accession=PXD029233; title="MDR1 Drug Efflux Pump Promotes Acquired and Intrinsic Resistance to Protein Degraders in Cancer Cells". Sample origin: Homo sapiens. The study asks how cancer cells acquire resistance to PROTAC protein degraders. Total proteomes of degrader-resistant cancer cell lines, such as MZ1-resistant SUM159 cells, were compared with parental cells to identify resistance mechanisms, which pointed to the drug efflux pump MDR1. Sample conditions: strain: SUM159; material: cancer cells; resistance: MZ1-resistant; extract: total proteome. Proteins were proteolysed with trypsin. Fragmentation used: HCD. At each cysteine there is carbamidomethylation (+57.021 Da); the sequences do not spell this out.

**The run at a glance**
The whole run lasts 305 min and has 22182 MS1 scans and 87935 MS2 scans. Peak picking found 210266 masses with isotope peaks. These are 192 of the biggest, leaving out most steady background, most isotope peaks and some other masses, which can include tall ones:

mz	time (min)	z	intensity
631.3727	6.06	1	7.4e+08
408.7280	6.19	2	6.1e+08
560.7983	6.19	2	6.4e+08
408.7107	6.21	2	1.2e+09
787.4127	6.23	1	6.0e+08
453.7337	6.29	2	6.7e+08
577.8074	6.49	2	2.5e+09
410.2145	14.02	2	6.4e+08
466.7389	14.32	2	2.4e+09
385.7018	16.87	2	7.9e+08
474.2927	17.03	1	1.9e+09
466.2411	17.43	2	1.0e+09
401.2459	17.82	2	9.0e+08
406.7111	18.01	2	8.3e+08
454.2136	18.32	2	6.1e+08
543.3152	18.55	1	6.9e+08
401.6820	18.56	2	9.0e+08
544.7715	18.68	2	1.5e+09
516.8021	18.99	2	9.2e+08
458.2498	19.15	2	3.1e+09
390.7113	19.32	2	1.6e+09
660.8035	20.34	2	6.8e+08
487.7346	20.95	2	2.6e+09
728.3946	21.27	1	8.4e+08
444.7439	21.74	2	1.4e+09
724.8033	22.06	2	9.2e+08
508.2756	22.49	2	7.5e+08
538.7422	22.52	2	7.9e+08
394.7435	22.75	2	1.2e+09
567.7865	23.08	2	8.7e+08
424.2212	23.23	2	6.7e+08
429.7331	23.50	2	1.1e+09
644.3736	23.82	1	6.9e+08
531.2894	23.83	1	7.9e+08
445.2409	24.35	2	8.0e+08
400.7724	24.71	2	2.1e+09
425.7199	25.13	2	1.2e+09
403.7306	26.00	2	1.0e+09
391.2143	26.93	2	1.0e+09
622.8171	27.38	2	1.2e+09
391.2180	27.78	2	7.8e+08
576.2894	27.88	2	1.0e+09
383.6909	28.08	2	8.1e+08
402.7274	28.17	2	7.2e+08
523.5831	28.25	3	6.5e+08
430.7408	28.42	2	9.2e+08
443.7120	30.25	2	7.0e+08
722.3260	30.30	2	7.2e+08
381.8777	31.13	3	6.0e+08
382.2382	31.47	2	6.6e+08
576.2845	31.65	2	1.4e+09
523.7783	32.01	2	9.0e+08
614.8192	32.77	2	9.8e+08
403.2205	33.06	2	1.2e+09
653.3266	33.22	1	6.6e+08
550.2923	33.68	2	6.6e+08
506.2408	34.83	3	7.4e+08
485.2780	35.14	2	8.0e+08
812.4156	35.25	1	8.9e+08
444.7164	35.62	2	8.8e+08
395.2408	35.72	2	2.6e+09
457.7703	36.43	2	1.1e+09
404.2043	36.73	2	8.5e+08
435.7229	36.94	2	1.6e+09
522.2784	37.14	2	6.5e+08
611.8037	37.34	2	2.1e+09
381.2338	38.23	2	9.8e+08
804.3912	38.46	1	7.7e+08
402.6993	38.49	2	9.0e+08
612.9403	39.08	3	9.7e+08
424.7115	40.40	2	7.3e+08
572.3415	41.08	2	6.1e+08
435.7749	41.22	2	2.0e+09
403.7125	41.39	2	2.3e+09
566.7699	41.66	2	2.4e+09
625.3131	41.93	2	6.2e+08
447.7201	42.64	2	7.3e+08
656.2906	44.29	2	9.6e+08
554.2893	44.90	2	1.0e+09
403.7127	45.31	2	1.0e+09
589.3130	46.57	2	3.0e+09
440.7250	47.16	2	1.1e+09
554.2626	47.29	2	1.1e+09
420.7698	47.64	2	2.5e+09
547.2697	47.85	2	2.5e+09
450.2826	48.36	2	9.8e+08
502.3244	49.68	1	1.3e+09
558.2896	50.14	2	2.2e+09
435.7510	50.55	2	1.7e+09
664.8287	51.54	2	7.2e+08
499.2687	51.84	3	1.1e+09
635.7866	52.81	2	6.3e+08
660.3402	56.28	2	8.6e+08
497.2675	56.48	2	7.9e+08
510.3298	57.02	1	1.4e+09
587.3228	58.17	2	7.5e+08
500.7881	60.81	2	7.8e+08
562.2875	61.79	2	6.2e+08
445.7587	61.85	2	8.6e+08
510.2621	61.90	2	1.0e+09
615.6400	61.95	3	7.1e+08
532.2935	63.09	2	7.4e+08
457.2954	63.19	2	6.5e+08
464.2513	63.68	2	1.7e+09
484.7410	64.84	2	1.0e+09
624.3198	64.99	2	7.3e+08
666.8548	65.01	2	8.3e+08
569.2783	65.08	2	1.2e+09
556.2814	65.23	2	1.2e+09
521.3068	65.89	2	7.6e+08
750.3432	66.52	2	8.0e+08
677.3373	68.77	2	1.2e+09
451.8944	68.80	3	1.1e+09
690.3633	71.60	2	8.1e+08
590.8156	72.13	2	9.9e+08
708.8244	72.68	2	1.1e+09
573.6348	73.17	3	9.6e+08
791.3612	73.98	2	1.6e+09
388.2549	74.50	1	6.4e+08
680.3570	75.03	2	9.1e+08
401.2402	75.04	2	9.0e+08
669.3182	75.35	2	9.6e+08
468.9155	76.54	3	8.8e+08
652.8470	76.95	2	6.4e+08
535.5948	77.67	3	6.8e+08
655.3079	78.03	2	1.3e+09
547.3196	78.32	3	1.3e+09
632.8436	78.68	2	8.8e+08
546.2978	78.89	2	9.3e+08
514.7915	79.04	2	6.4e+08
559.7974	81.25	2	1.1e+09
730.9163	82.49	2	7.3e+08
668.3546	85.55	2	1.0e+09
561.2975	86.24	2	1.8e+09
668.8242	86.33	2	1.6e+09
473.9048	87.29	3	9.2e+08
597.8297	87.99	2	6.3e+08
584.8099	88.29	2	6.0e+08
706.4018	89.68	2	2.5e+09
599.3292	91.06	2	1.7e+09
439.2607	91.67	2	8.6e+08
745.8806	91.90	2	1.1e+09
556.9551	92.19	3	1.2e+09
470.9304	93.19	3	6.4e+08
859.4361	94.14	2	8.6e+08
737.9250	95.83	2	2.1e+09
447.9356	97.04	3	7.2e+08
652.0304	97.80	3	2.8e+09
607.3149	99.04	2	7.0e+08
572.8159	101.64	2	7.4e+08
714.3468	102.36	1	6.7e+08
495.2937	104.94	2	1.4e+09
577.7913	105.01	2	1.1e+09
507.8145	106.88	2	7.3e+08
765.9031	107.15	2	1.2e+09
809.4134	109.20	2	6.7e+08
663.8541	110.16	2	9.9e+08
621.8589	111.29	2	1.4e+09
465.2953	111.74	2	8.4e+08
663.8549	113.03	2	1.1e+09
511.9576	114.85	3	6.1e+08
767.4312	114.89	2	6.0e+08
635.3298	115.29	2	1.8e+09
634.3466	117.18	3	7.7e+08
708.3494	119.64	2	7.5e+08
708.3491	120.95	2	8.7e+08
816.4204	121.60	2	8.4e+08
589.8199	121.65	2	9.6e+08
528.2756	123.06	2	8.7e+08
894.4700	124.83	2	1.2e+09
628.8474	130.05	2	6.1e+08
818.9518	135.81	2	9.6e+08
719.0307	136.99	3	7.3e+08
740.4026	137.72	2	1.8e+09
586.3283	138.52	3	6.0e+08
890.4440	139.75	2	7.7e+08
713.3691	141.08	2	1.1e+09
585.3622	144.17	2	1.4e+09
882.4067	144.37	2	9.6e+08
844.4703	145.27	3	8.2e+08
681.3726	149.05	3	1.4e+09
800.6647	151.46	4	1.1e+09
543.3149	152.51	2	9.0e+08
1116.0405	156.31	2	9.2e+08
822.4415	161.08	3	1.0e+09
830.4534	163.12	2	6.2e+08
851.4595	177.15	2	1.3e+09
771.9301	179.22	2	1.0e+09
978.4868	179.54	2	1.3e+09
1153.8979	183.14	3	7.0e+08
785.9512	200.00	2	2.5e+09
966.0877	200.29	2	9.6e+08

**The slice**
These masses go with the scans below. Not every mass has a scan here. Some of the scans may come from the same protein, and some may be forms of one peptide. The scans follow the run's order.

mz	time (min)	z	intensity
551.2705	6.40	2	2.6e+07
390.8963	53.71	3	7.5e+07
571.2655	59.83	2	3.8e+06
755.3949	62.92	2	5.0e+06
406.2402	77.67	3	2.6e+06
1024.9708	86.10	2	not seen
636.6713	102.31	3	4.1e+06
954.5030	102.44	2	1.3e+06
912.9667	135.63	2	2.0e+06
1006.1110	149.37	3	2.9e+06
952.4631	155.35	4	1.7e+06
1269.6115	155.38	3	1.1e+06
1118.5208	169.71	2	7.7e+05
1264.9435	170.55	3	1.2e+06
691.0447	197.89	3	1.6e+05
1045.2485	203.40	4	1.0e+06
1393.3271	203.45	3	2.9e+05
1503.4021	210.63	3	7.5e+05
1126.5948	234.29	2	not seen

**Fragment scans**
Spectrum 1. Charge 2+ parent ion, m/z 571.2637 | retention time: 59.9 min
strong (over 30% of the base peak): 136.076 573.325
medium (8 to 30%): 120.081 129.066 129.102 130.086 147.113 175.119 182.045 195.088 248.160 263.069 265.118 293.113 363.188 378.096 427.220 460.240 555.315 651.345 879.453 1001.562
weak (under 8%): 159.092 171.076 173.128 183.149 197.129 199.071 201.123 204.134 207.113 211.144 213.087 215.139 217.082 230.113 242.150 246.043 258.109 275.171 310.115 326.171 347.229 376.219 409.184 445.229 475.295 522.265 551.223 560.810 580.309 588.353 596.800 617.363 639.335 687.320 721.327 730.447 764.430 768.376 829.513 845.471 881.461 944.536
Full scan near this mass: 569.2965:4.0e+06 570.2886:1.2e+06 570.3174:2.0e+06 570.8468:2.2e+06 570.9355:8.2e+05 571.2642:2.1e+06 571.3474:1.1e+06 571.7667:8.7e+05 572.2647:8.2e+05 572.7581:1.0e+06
Peak identities: 147.113 is y1; 275.171 is y2; 376.219 is y3; 580.309 is y5; 651.345 is y6; 764.430 is y7; 879.453 is y8; 263.069 is b2; 378.096 is b3; 129.102 is y1-H2O; 130.086 is y1-NH3; 199.071 is b2-CH4SO; 120.081 is F immonium
ID: DM(ox)DIAGFTQK (very high, 99%)
Protein: Unconventional myosin-XVIIIa (MYO18A, Q92614)
Probably co-isolated: HGDVITIIDR/2 at m/z 569.82, with 175.119 is y1; 195.088 is b2; 310.115 is b3; 409.184 is b4; 522.265 is b5; 617.363 is y5; 730.447 is y6; 829.513 is y7; 944.536 is y8; 1001.562 is y9

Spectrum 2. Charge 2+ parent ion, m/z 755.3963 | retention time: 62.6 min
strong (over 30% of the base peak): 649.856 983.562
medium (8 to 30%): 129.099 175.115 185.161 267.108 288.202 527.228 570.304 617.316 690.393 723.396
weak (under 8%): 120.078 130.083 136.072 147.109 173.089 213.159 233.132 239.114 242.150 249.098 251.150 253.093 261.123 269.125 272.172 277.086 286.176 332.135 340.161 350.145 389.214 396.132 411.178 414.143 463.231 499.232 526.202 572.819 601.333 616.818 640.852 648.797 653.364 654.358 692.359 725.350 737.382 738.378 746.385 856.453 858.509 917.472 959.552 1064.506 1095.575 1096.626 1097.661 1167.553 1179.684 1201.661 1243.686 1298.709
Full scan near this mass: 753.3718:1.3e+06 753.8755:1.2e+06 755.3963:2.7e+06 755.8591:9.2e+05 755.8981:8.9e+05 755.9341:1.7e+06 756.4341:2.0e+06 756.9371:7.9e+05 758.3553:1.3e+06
Peak identities: 983.562 is y9; 1243.686 is y11; 267.108 is b2; 414.143 is b3; 527.228 is b4; 1179.684 is y11-CH4SO; 249.098 is b2-H2O; 350.145 is b3-CH4SO; 396.132 is b3-H2O; 463.231 is b4-CH4SO; 239.114 is a2; 499.232 is a4; 723.396 is precursor-CH4SO++; 746.385 is precursor-H2O++
ID: HEM(ox)LPASLIQAQR (high, 90%)
Protein: 6-phosphogluconate dehydrogenase, decarboxylating (PGD, P52209)

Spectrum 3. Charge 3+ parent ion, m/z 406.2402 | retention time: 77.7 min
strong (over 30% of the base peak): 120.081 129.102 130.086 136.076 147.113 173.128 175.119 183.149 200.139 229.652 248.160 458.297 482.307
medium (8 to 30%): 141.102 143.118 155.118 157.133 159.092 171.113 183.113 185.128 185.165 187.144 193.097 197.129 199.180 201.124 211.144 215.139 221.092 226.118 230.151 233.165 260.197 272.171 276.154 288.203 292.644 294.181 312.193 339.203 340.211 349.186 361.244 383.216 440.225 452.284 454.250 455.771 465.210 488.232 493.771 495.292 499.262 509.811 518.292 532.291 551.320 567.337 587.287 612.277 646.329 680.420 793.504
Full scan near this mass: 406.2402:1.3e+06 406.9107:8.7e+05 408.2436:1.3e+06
Peak identities: 147.113 is y1; 248.160 is y2; 361.244 is y3; 458.297 is y4; 229.652 is y4++; 495.292 is y8++; 499.262 is b4; 646.329 is b5; 129.102 is y1-H2O; 130.086 is y1-NH3; 230.151 is y2-H2O; 200.139 is a2; 294.181 is int PIT-H2O; 312.193 is int PIT; 532.291 is int IDRF; 120.081 is F immonium
ID: NIDRFIPITK (very high, 99%)
Protein: Protein YIF1B (YIF1B, Q5BJH7)

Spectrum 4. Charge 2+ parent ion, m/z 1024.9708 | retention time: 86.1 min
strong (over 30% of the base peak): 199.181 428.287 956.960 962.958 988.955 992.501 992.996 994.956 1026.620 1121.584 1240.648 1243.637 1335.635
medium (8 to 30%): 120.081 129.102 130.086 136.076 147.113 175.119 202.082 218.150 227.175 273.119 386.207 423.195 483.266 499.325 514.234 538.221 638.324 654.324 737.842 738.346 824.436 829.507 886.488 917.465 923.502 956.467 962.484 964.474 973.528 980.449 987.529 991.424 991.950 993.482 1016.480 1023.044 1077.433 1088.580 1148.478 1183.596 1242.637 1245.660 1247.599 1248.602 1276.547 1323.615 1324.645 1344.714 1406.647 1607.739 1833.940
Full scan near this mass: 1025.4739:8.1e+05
Peak identities: 175.119 is y1; 483.266 is y5; 1077.433 is y11; 1148.478 is y12; 1276.547 is y13; 514.234 is b5-H2O
ID: TPM(ox)SVLQQAGGSMM(ox)DGPGPR (low, 50%); alternatively TPM(ox)SVLQQAGGSM(ox)MDGPGPR (low, 40%)
Too few site-determining ions to place the modification firmly.
Protein: Serine/arginine repetitive matrix protein 2 (SRRM2, Q9UQ35)

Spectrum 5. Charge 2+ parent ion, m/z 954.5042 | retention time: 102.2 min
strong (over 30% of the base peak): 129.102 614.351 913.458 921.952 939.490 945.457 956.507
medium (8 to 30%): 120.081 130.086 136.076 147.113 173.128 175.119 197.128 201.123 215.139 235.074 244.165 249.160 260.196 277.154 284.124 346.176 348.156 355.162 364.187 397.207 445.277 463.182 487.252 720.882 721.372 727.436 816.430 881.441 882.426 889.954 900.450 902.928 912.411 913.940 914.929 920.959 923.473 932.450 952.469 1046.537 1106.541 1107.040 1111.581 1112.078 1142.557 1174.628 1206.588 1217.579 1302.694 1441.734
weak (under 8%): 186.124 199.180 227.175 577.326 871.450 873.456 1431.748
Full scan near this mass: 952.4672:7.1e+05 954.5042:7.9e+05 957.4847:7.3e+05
Peak identities: 147.113 is y1; 260.196 is y2; 445.277 is y4; 1046.537 is y9; 1174.628 is y10; 1302.694 is y11; 1431.748 is y12; 816.430 is y14++; 277.154 is b2; 364.187 is b3; 881.441 is b15++; 129.102 is y1-H2O; 130.086 is y1-NH3; 346.176 is b3-H2O; 249.160 is a2; 487.252 is int EQKT; 136.076 is Y immonium
ID: YLSLEQKTEELEGQIK (very high, 99%)
Protein: Early endosome antigen 1 (EEA1, Q15075)

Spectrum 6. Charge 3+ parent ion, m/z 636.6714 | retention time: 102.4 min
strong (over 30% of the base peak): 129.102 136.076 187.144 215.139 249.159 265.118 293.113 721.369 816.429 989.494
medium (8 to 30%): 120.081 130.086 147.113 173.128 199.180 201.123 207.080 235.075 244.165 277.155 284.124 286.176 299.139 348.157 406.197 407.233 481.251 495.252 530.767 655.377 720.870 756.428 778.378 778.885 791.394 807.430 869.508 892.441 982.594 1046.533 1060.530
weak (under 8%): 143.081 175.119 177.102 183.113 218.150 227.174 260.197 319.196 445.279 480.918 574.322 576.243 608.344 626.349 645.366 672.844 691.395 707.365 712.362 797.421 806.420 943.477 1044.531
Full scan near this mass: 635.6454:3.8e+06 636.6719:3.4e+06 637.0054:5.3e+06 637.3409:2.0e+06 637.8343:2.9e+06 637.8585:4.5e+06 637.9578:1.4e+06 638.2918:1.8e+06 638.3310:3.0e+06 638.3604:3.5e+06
Same neutral mass as scan 5, in a different charge state and at about the same time. The peaks in common include scan 5's b2, y1, y2, y4, y9 and y14++.
Peak identities: 147.113 is y1; 260.197 is y2; 445.279 is y4; 574.322 is y5; 1046.533 is y9; 816.429 is y14++; 277.155 is b2; 129.102 is y1-H2O; 130.086 is y1-NH3; 707.365 is y12-H2O++; 807.430 is y14-H2O++; 249.159 is a2; 136.076 is Y immonium
ID: YLSLEQKTEELEGQIK (high, 90%)
Protein: Early endosome antigen 1 (EEA1, Q15075)

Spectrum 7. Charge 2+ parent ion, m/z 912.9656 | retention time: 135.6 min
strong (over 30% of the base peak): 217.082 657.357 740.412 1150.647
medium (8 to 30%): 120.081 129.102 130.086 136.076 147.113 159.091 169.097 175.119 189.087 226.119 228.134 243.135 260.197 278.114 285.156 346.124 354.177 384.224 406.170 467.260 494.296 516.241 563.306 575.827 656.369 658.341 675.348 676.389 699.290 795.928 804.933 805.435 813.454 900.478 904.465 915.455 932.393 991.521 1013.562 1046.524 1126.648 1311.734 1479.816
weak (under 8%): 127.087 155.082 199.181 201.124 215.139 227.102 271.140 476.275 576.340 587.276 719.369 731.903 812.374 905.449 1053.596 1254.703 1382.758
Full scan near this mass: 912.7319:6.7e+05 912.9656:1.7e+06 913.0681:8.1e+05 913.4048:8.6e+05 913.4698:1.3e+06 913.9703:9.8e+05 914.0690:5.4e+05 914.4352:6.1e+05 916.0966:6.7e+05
Peak identities: 147.113 is y1; 260.197 is y2; 476.275 is y4; 563.306 is y5; 676.389 is y6; 813.454 is y7; 900.478 is y8; 1013.562 is y9; 1126.648 is y10; 1254.703 is y11; 1311.734 is y12; 656.369 is y12++; 1382.758 is y13; 1479.816 is y14; 740.412 is y14++; 804.933 is y15++; 217.082 is b2; 346.124 is b3; 699.290 is b7; 812.374 is b8; 129.102 is y1-H2O; 130.086 is y1-NH3; 731.903 is y14-NH3++; 795.928 is y15-H2O++; 189.087 is a2; 904.465 is precursor-NH3++; 169.097 is int PA; 201.124 is int LS; 215.139 is int EL-CO; 226.119 is int PAG; 227.102 is int EP; 243.135 is int EL; 354.177 is int PAGQ; 467.260 is int PAGQI; 805.435 is y15++ iso1
ID: SEEPAGQILSHLSSELK (high, 90%)
Protein: Serine/arginine repetitive matrix protein 2 (SRRM2, Q9UQ35)

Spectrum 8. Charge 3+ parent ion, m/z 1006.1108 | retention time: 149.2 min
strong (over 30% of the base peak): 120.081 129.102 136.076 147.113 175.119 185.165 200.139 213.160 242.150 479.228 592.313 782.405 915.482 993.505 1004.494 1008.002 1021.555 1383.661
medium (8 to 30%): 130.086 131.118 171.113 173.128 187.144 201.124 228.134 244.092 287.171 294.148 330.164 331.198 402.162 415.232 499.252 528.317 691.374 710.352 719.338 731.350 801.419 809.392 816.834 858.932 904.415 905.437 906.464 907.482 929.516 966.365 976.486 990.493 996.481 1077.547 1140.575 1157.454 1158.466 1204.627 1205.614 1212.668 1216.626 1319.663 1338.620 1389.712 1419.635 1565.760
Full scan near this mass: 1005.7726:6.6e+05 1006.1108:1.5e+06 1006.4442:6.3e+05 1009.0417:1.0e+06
Peak identities: 147.113 is y1; 294.148 is y2; 479.228 is y4; 592.313 is y5; 691.374 is y6; 906.464 is y8; 993.505 is y9; 1140.575 is y10; 1383.661 is y13; 200.139 is b2; 287.171 is b3; 499.252 is b5; 719.338 is b7; 1157.454 is b10; 816.834 is b14++; 129.102 is y1-H2O; 130.086 is y1-NH3; 415.232 is y4-CH4SO; 528.317 is y5-CH4SO; 976.486 is y9-NH3; 1205.614 is y11-CH4SO; 1319.663 is y13-CH4SO; 244.092 is int GGE; 120.081 is F immonium; 136.076 is Y immonium; 1158.466 is b10 iso1
ID: KASPDGYDCYFDNVGGEFSNTVIGQM(ox)K at M+1 (high, 95%)
Protein: Prostaglandin reductase 1 (PTGR1, Q14914)

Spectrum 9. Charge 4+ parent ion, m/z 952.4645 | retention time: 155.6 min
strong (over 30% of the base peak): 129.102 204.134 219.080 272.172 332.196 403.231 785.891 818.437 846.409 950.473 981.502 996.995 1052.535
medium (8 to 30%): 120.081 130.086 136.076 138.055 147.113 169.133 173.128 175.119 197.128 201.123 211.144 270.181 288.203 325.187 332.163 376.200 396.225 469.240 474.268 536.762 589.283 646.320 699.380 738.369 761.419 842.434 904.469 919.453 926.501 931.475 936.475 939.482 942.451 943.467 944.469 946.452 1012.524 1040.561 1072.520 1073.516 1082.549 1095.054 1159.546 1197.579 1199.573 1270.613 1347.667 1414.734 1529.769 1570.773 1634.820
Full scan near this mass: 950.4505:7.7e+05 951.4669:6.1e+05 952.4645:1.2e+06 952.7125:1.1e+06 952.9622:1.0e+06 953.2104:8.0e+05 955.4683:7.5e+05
Peak identities: 147.113 is y1; 204.134 is y2; 332.196 is y3; 403.231 is y4; 474.268 is y5; 761.419 is y8; 818.437 is y9; 981.502 is y10; 1052.535 is y11; 1199.573 is y12; 1270.613 is y13; 396.225 is b5; 646.320 is b7; 738.369 is b16++; 939.482 is b20++; 996.995 is b21++; 1095.054 is b23++; 129.102 is y1-H2O; 130.086 is y1-NH3; 325.187 is int PGGL; 332.163 is int YPA; 120.081 is F immonium; 136.076 is Y immonium
ID: APGGLSYPAASPTPHAAFLADPVSNM(ox)AM(ox)AYGSSLAAQGK (high, 90%)
Protein: Protein YIF1B (YIF1B, Q5BJH7)

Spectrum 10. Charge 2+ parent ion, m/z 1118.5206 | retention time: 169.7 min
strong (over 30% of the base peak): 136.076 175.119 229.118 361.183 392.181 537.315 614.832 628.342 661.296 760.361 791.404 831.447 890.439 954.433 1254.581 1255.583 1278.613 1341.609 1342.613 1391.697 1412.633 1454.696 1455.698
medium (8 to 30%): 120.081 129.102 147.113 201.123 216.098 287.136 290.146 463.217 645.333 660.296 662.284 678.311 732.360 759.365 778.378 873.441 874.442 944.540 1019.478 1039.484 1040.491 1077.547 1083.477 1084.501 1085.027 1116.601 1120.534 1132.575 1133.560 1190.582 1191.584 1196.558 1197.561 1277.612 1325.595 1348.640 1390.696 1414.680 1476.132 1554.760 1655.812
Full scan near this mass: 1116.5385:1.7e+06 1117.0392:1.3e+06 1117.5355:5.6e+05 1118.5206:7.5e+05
Peak identities: 175.119 is y1; 954.433 is y8; 1083.477 is y9; 1196.558 is y10; 1325.595 is y11; 1412.633 is y12; 890.439 is y8-CH4SO; 1019.478 is y9-CH4SO; 1348.640 is y12-CH4SO; 120.081 is F immonium; 136.076 is Y immonium; 1197.561 is y10 iso1
ID: VNGEYFLSELEPATEYM(ox)AR at M+1 (moderate, 75%); alternatively VN(deam)GEYFLSELEPATEYM(ox)AR (very low, 15%)
A deamidated peptide is hard to tell from a heavier isotope of the unmodified one.
Protein: Oncostatin-M-specific receptor subunit beta (OSMR, Q99650)

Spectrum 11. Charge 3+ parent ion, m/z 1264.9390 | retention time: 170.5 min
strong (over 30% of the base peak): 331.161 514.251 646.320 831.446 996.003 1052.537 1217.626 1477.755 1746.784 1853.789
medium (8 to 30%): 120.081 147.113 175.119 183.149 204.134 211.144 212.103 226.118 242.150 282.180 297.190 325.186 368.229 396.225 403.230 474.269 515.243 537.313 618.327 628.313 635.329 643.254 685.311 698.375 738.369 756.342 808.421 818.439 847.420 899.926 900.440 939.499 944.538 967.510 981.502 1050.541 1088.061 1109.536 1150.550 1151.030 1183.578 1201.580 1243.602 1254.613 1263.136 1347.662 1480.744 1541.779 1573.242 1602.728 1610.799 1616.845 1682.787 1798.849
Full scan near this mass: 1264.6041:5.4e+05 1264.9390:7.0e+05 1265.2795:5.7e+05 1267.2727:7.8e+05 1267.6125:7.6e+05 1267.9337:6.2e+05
Peak identities: 147.113 is y1; 204.134 is y2; 403.230 is y4; 474.269 is y5; 818.439 is y9; 981.502 is y10; 1052.537 is y11; 1183.578 is y12; 1254.613 is y13; 1602.728 is y16; 1798.849 is y18; 899.926 is y18++; 226.118 is b3; 396.225 is b5; 646.320 is b7; 738.369 is b16++; 847.420 is b18++; 628.313 is b7-H2O; 368.229 is a5; 618.327 is a7; 212.103 is int PGG; 325.186 is int PGGL; 120.081 is F immonium
ID: APGGLSYPAASPTPHAAFLADPVSNM(ox)AMAYGSSLAAQGK at M+2 (high, 90%)
Protein: Protein YIF1B (YIF1B, Q5BJH7)

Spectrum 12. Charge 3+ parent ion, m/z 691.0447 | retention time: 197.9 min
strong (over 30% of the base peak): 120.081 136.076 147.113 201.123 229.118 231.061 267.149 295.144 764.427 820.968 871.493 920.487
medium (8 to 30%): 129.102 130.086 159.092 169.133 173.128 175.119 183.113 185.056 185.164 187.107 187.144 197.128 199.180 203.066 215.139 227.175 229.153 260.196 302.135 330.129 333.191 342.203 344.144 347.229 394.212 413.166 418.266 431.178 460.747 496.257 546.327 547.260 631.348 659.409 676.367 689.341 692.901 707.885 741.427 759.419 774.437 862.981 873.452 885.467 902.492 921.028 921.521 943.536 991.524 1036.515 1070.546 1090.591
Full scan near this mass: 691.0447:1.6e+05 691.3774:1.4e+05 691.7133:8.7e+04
Peak identities: 147.113 is y1; 260.196 is y2; 347.229 is y3; 418.266 is y4; 546.327 is y5; 659.409 is y6; 774.437 is y7; 902.492 is y8; 707.885 is y12++; 764.427 is y13++; 820.968 is y14++; 871.493 is y15++; 921.028 is y16++; 231.061 is b2; 330.129 is b3; 431.178 is b4; 1070.546 is b9; 129.102 is y1-H2O; 130.086 is y1-NH3; 201.123 is y4-NH3++; 885.467 is y8-NH3; 862.981 is y15-NH3++; 413.166 is b4-H2O; 203.066 is a2; 302.135 is a3; 187.144 is int TL-CO; 197.128 is int TL-H2O; 199.180 is int LL-CO; 215.139 is int TL; 227.175 is int LL; 229.118 is int EV
ID: DDVTLLRQEVQDLQASLK (high, 90%)
Protein: Early endosome antigen 1 (EEA1, Q15075)

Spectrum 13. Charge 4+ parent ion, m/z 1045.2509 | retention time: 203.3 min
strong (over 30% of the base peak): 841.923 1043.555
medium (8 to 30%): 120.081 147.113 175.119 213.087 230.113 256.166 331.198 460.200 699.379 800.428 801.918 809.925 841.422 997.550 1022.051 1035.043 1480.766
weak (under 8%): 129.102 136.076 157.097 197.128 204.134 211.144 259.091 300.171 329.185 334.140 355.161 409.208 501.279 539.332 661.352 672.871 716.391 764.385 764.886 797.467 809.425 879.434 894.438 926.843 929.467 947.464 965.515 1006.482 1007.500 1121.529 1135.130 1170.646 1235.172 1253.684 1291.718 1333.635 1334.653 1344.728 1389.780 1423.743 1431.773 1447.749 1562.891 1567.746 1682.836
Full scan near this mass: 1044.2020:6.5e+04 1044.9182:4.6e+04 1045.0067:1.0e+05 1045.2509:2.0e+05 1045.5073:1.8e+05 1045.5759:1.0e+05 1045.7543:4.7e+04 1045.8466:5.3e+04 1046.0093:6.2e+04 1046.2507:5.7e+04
Peak identities: 175.119 is y1; 501.279 is y4; 699.379 is y6; 800.428 is y7; 929.467 is y8; 1333.635 is b13; 120.081 is F immonium
ID: GLGCQTLGPHNPTPPPSLDM(ox)FAEELAEEELETPTPTQR at M+2 (low, 55%)
Protein: CD2 antigen cytoplasmic tail-binding protein 2 (CD2BP2, O95400), if the peptide is right

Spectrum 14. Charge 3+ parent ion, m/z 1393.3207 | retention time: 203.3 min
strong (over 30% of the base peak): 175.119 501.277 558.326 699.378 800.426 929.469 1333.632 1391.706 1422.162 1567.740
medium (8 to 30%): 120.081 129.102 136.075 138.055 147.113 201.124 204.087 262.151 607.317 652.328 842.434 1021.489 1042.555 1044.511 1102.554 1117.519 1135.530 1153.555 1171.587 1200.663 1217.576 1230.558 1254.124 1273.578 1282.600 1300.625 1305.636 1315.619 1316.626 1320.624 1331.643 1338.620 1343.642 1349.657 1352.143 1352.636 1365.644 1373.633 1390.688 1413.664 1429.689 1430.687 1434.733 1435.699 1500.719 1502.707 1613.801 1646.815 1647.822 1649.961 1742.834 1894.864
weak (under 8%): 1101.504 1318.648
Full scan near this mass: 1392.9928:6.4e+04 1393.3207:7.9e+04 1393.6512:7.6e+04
Peak identities: 175.119 is y1; 501.277 is y4; 699.378 is y6; 800.426 is y7; 929.469 is y8; 1042.555 is y9; 1171.587 is y10; 1300.625 is y11; 1429.689 is y12; 1500.719 is y13; 1613.801 is y14; 1742.834 is y15; 1373.633 is y24++; 1422.162 is y25++; 1021.489 is b10; 1135.530 is b11; 1333.632 is b13; 1430.687 is b14; 1117.519 is b21++; 1217.576 is b23++; 1338.620 is b25++; 1315.619 is b13-H2O; 1413.664 is b14-NH3; 1273.578 is b24-NH3++; 1365.644 is b26-NH3++; 1305.636 is a13; 201.124 is int SL; 120.081 is F immonium; 1316.626 is b13-H2O iso1
ID: GLGCQTLGPHNPTPPPSLDM(ox)FAEELAEEELETPTPTQR at M+2 (high, 90%)
Protein: CD2 antigen cytoplasmic tail-binding protein 2 (CD2BP2, O95400)

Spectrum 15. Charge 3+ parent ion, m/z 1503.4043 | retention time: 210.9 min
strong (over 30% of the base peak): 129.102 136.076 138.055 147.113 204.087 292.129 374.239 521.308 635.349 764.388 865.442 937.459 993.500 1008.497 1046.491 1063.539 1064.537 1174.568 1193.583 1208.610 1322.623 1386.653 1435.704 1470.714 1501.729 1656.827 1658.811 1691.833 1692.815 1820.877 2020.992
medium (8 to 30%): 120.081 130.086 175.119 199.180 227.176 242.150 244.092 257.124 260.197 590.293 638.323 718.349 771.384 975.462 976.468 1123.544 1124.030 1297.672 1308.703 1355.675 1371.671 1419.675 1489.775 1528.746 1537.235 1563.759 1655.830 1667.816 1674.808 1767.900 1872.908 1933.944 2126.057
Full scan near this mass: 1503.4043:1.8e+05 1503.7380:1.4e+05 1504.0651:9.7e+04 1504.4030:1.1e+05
Peak identities: 147.113 is y1; 260.197 is y2; 374.239 is y3; 521.308 is y4; 635.349 is y5; 764.388 is y6; 865.442 is y7; 993.500 is y8; 1064.537 is y9; 1193.583 is y10; 1322.623 is y11; 1435.704 is y12; 1563.759 is y13; 1691.833 is y14; 1820.877 is y15; 1933.944 is y16; 2020.992 is y17; 292.129 is b2; 590.293 is b5; 718.349 is b6; 975.462 is b8; 1046.491 is b9; 1174.568 is b10; 1386.653 is b12; 1655.830 is b15; 1123.544 is b21++; 129.102 is y1-H2O; 130.086 is y1-NH3; 976.468 is y8-NH3; 1674.808 is y14-NH3; 1658.811 is y30-NH3++; 242.150 is int LQ; 244.092 is int EN; 257.124 is int QQ; 120.081 is F immonium; 136.076 is Y immonium; 1656.827 is b15 iso1
ID: YQGLQQQEAKPDGLVTDSSAELQSLEQQLEEAQTENFNIK at M+1 (moderate, 70%); alternatively YQGLQQQEAKPDGLVTDSSAELQ(deam)SLEQQLEEAQTENFNIK (very low, 5%)
A deamidated peptide is hard to tell from a heavier isotope of the unmodified one.
Protein: Early endosome antigen 1 (EEA1, Q15075), if the peptide is right

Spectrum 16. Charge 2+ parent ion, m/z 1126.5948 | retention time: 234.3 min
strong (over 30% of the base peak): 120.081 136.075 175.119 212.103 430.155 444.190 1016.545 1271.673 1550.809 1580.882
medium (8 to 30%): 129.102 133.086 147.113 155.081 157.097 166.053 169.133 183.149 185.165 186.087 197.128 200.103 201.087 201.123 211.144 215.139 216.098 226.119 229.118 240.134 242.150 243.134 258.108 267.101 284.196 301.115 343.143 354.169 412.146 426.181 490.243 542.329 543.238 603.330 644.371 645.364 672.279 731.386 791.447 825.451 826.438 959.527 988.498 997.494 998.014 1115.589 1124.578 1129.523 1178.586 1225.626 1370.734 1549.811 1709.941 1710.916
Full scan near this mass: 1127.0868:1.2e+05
Peak identities: 175.119 is y1; 490.243 is y3; 603.330 is y4; 731.386 is y5; 1271.673 is y10; 1370.734 is y11; 1580.882 is y13; 1709.941 is y14; 301.115 is b3; 430.155 is b4; 543.238 is b5; 672.279 is b6; 412.146 is b4-H2O
ID: DGQELEPLVGEQLLQLWER (high, 90%)
Protein: 3'-5' RNA helicase YTHDC2 (YTHDC2, Q9H6S0)

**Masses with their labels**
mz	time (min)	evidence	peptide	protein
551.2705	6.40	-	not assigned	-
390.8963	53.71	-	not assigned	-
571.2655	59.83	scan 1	DM(ox)DIAGFTQK	MYO18A
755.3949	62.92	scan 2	HEM(ox)LPASLIQAQR	PGD
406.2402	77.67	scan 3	NIDRFIPITK	YIF1B
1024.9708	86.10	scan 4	TPM(ox)SVLQQAGGSMM(ox)DGPGPR (site uncertain)	SRRM2
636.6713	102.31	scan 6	YLSLEQKTEELEGQIK	EEA1
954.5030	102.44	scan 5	YLSLEQKTEELEGQIK	EEA1
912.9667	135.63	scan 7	SEEPAGQILSHLSSELK	SRRM2
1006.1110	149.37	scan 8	KASPDGYDCYFDNVGGEFSNTVIGQM(ox)K at M+1	PTGR1
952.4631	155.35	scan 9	APGGLSYPAASPTPHAAFLADPVSNM(ox)AM(ox)AYGSSLAAQGK	YIF1B
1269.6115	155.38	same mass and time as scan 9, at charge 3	APGGLSYPAASPTPHAAFLADPVSNM(ox)AM(ox)AYGSSLAAQGK	YIF1B
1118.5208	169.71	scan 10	VNGEYFLSELEPATEYM(ox)AR at M+1 (uncertain)	OSMR
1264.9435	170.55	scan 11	APGGLSYPAASPTPHAAFLADPVSNM(ox)AMAYGSSLAAQGK at M+2	YIF1B
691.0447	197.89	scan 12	DDVTLLRQEVQDLQASLK	EEA1
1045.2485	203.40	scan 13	GLGCQTLGPHNPTPPPSLDM(ox)FAEELAEEELETPTPTQR at M+2 (uncertain)	CD2BP2, if the peptide is right
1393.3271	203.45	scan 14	GLGCQTLGPHNPTPPPSLDM(ox)FAEELAEEELETPTPTQR at M+2	CD2BP2
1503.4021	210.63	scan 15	YQGLQQQEAKPDGLVTDSSAELQSLEQQLEEAQTENFNIK at M+1 (uncertain)	EEA1, if the peptide is right
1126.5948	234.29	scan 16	DGQELEPLVGEQLLQLWER	YTHDC2

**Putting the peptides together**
- Scans 3, 9 and 11: 2 peptides of Protein YIF1B (YIF1B, Q5BJH7). These scans cover residues 55-93 and 99-108 of its 314 residues.
- Scans 4 and 7: 2 peptides of Serine/arginine repetitive matrix protein 2 (SRRM2, Q9UQ35). These scans cover residues 1245-1261 and 2144-2163 of its 2752 residues.
- Scans 5, 6 and 12: 2 peptides of Early endosome antigen 1 (EEA1, Q15075). These scans cover residues 83-100 and 718-733 of its 1411 residues. Scan 15 may belong here too.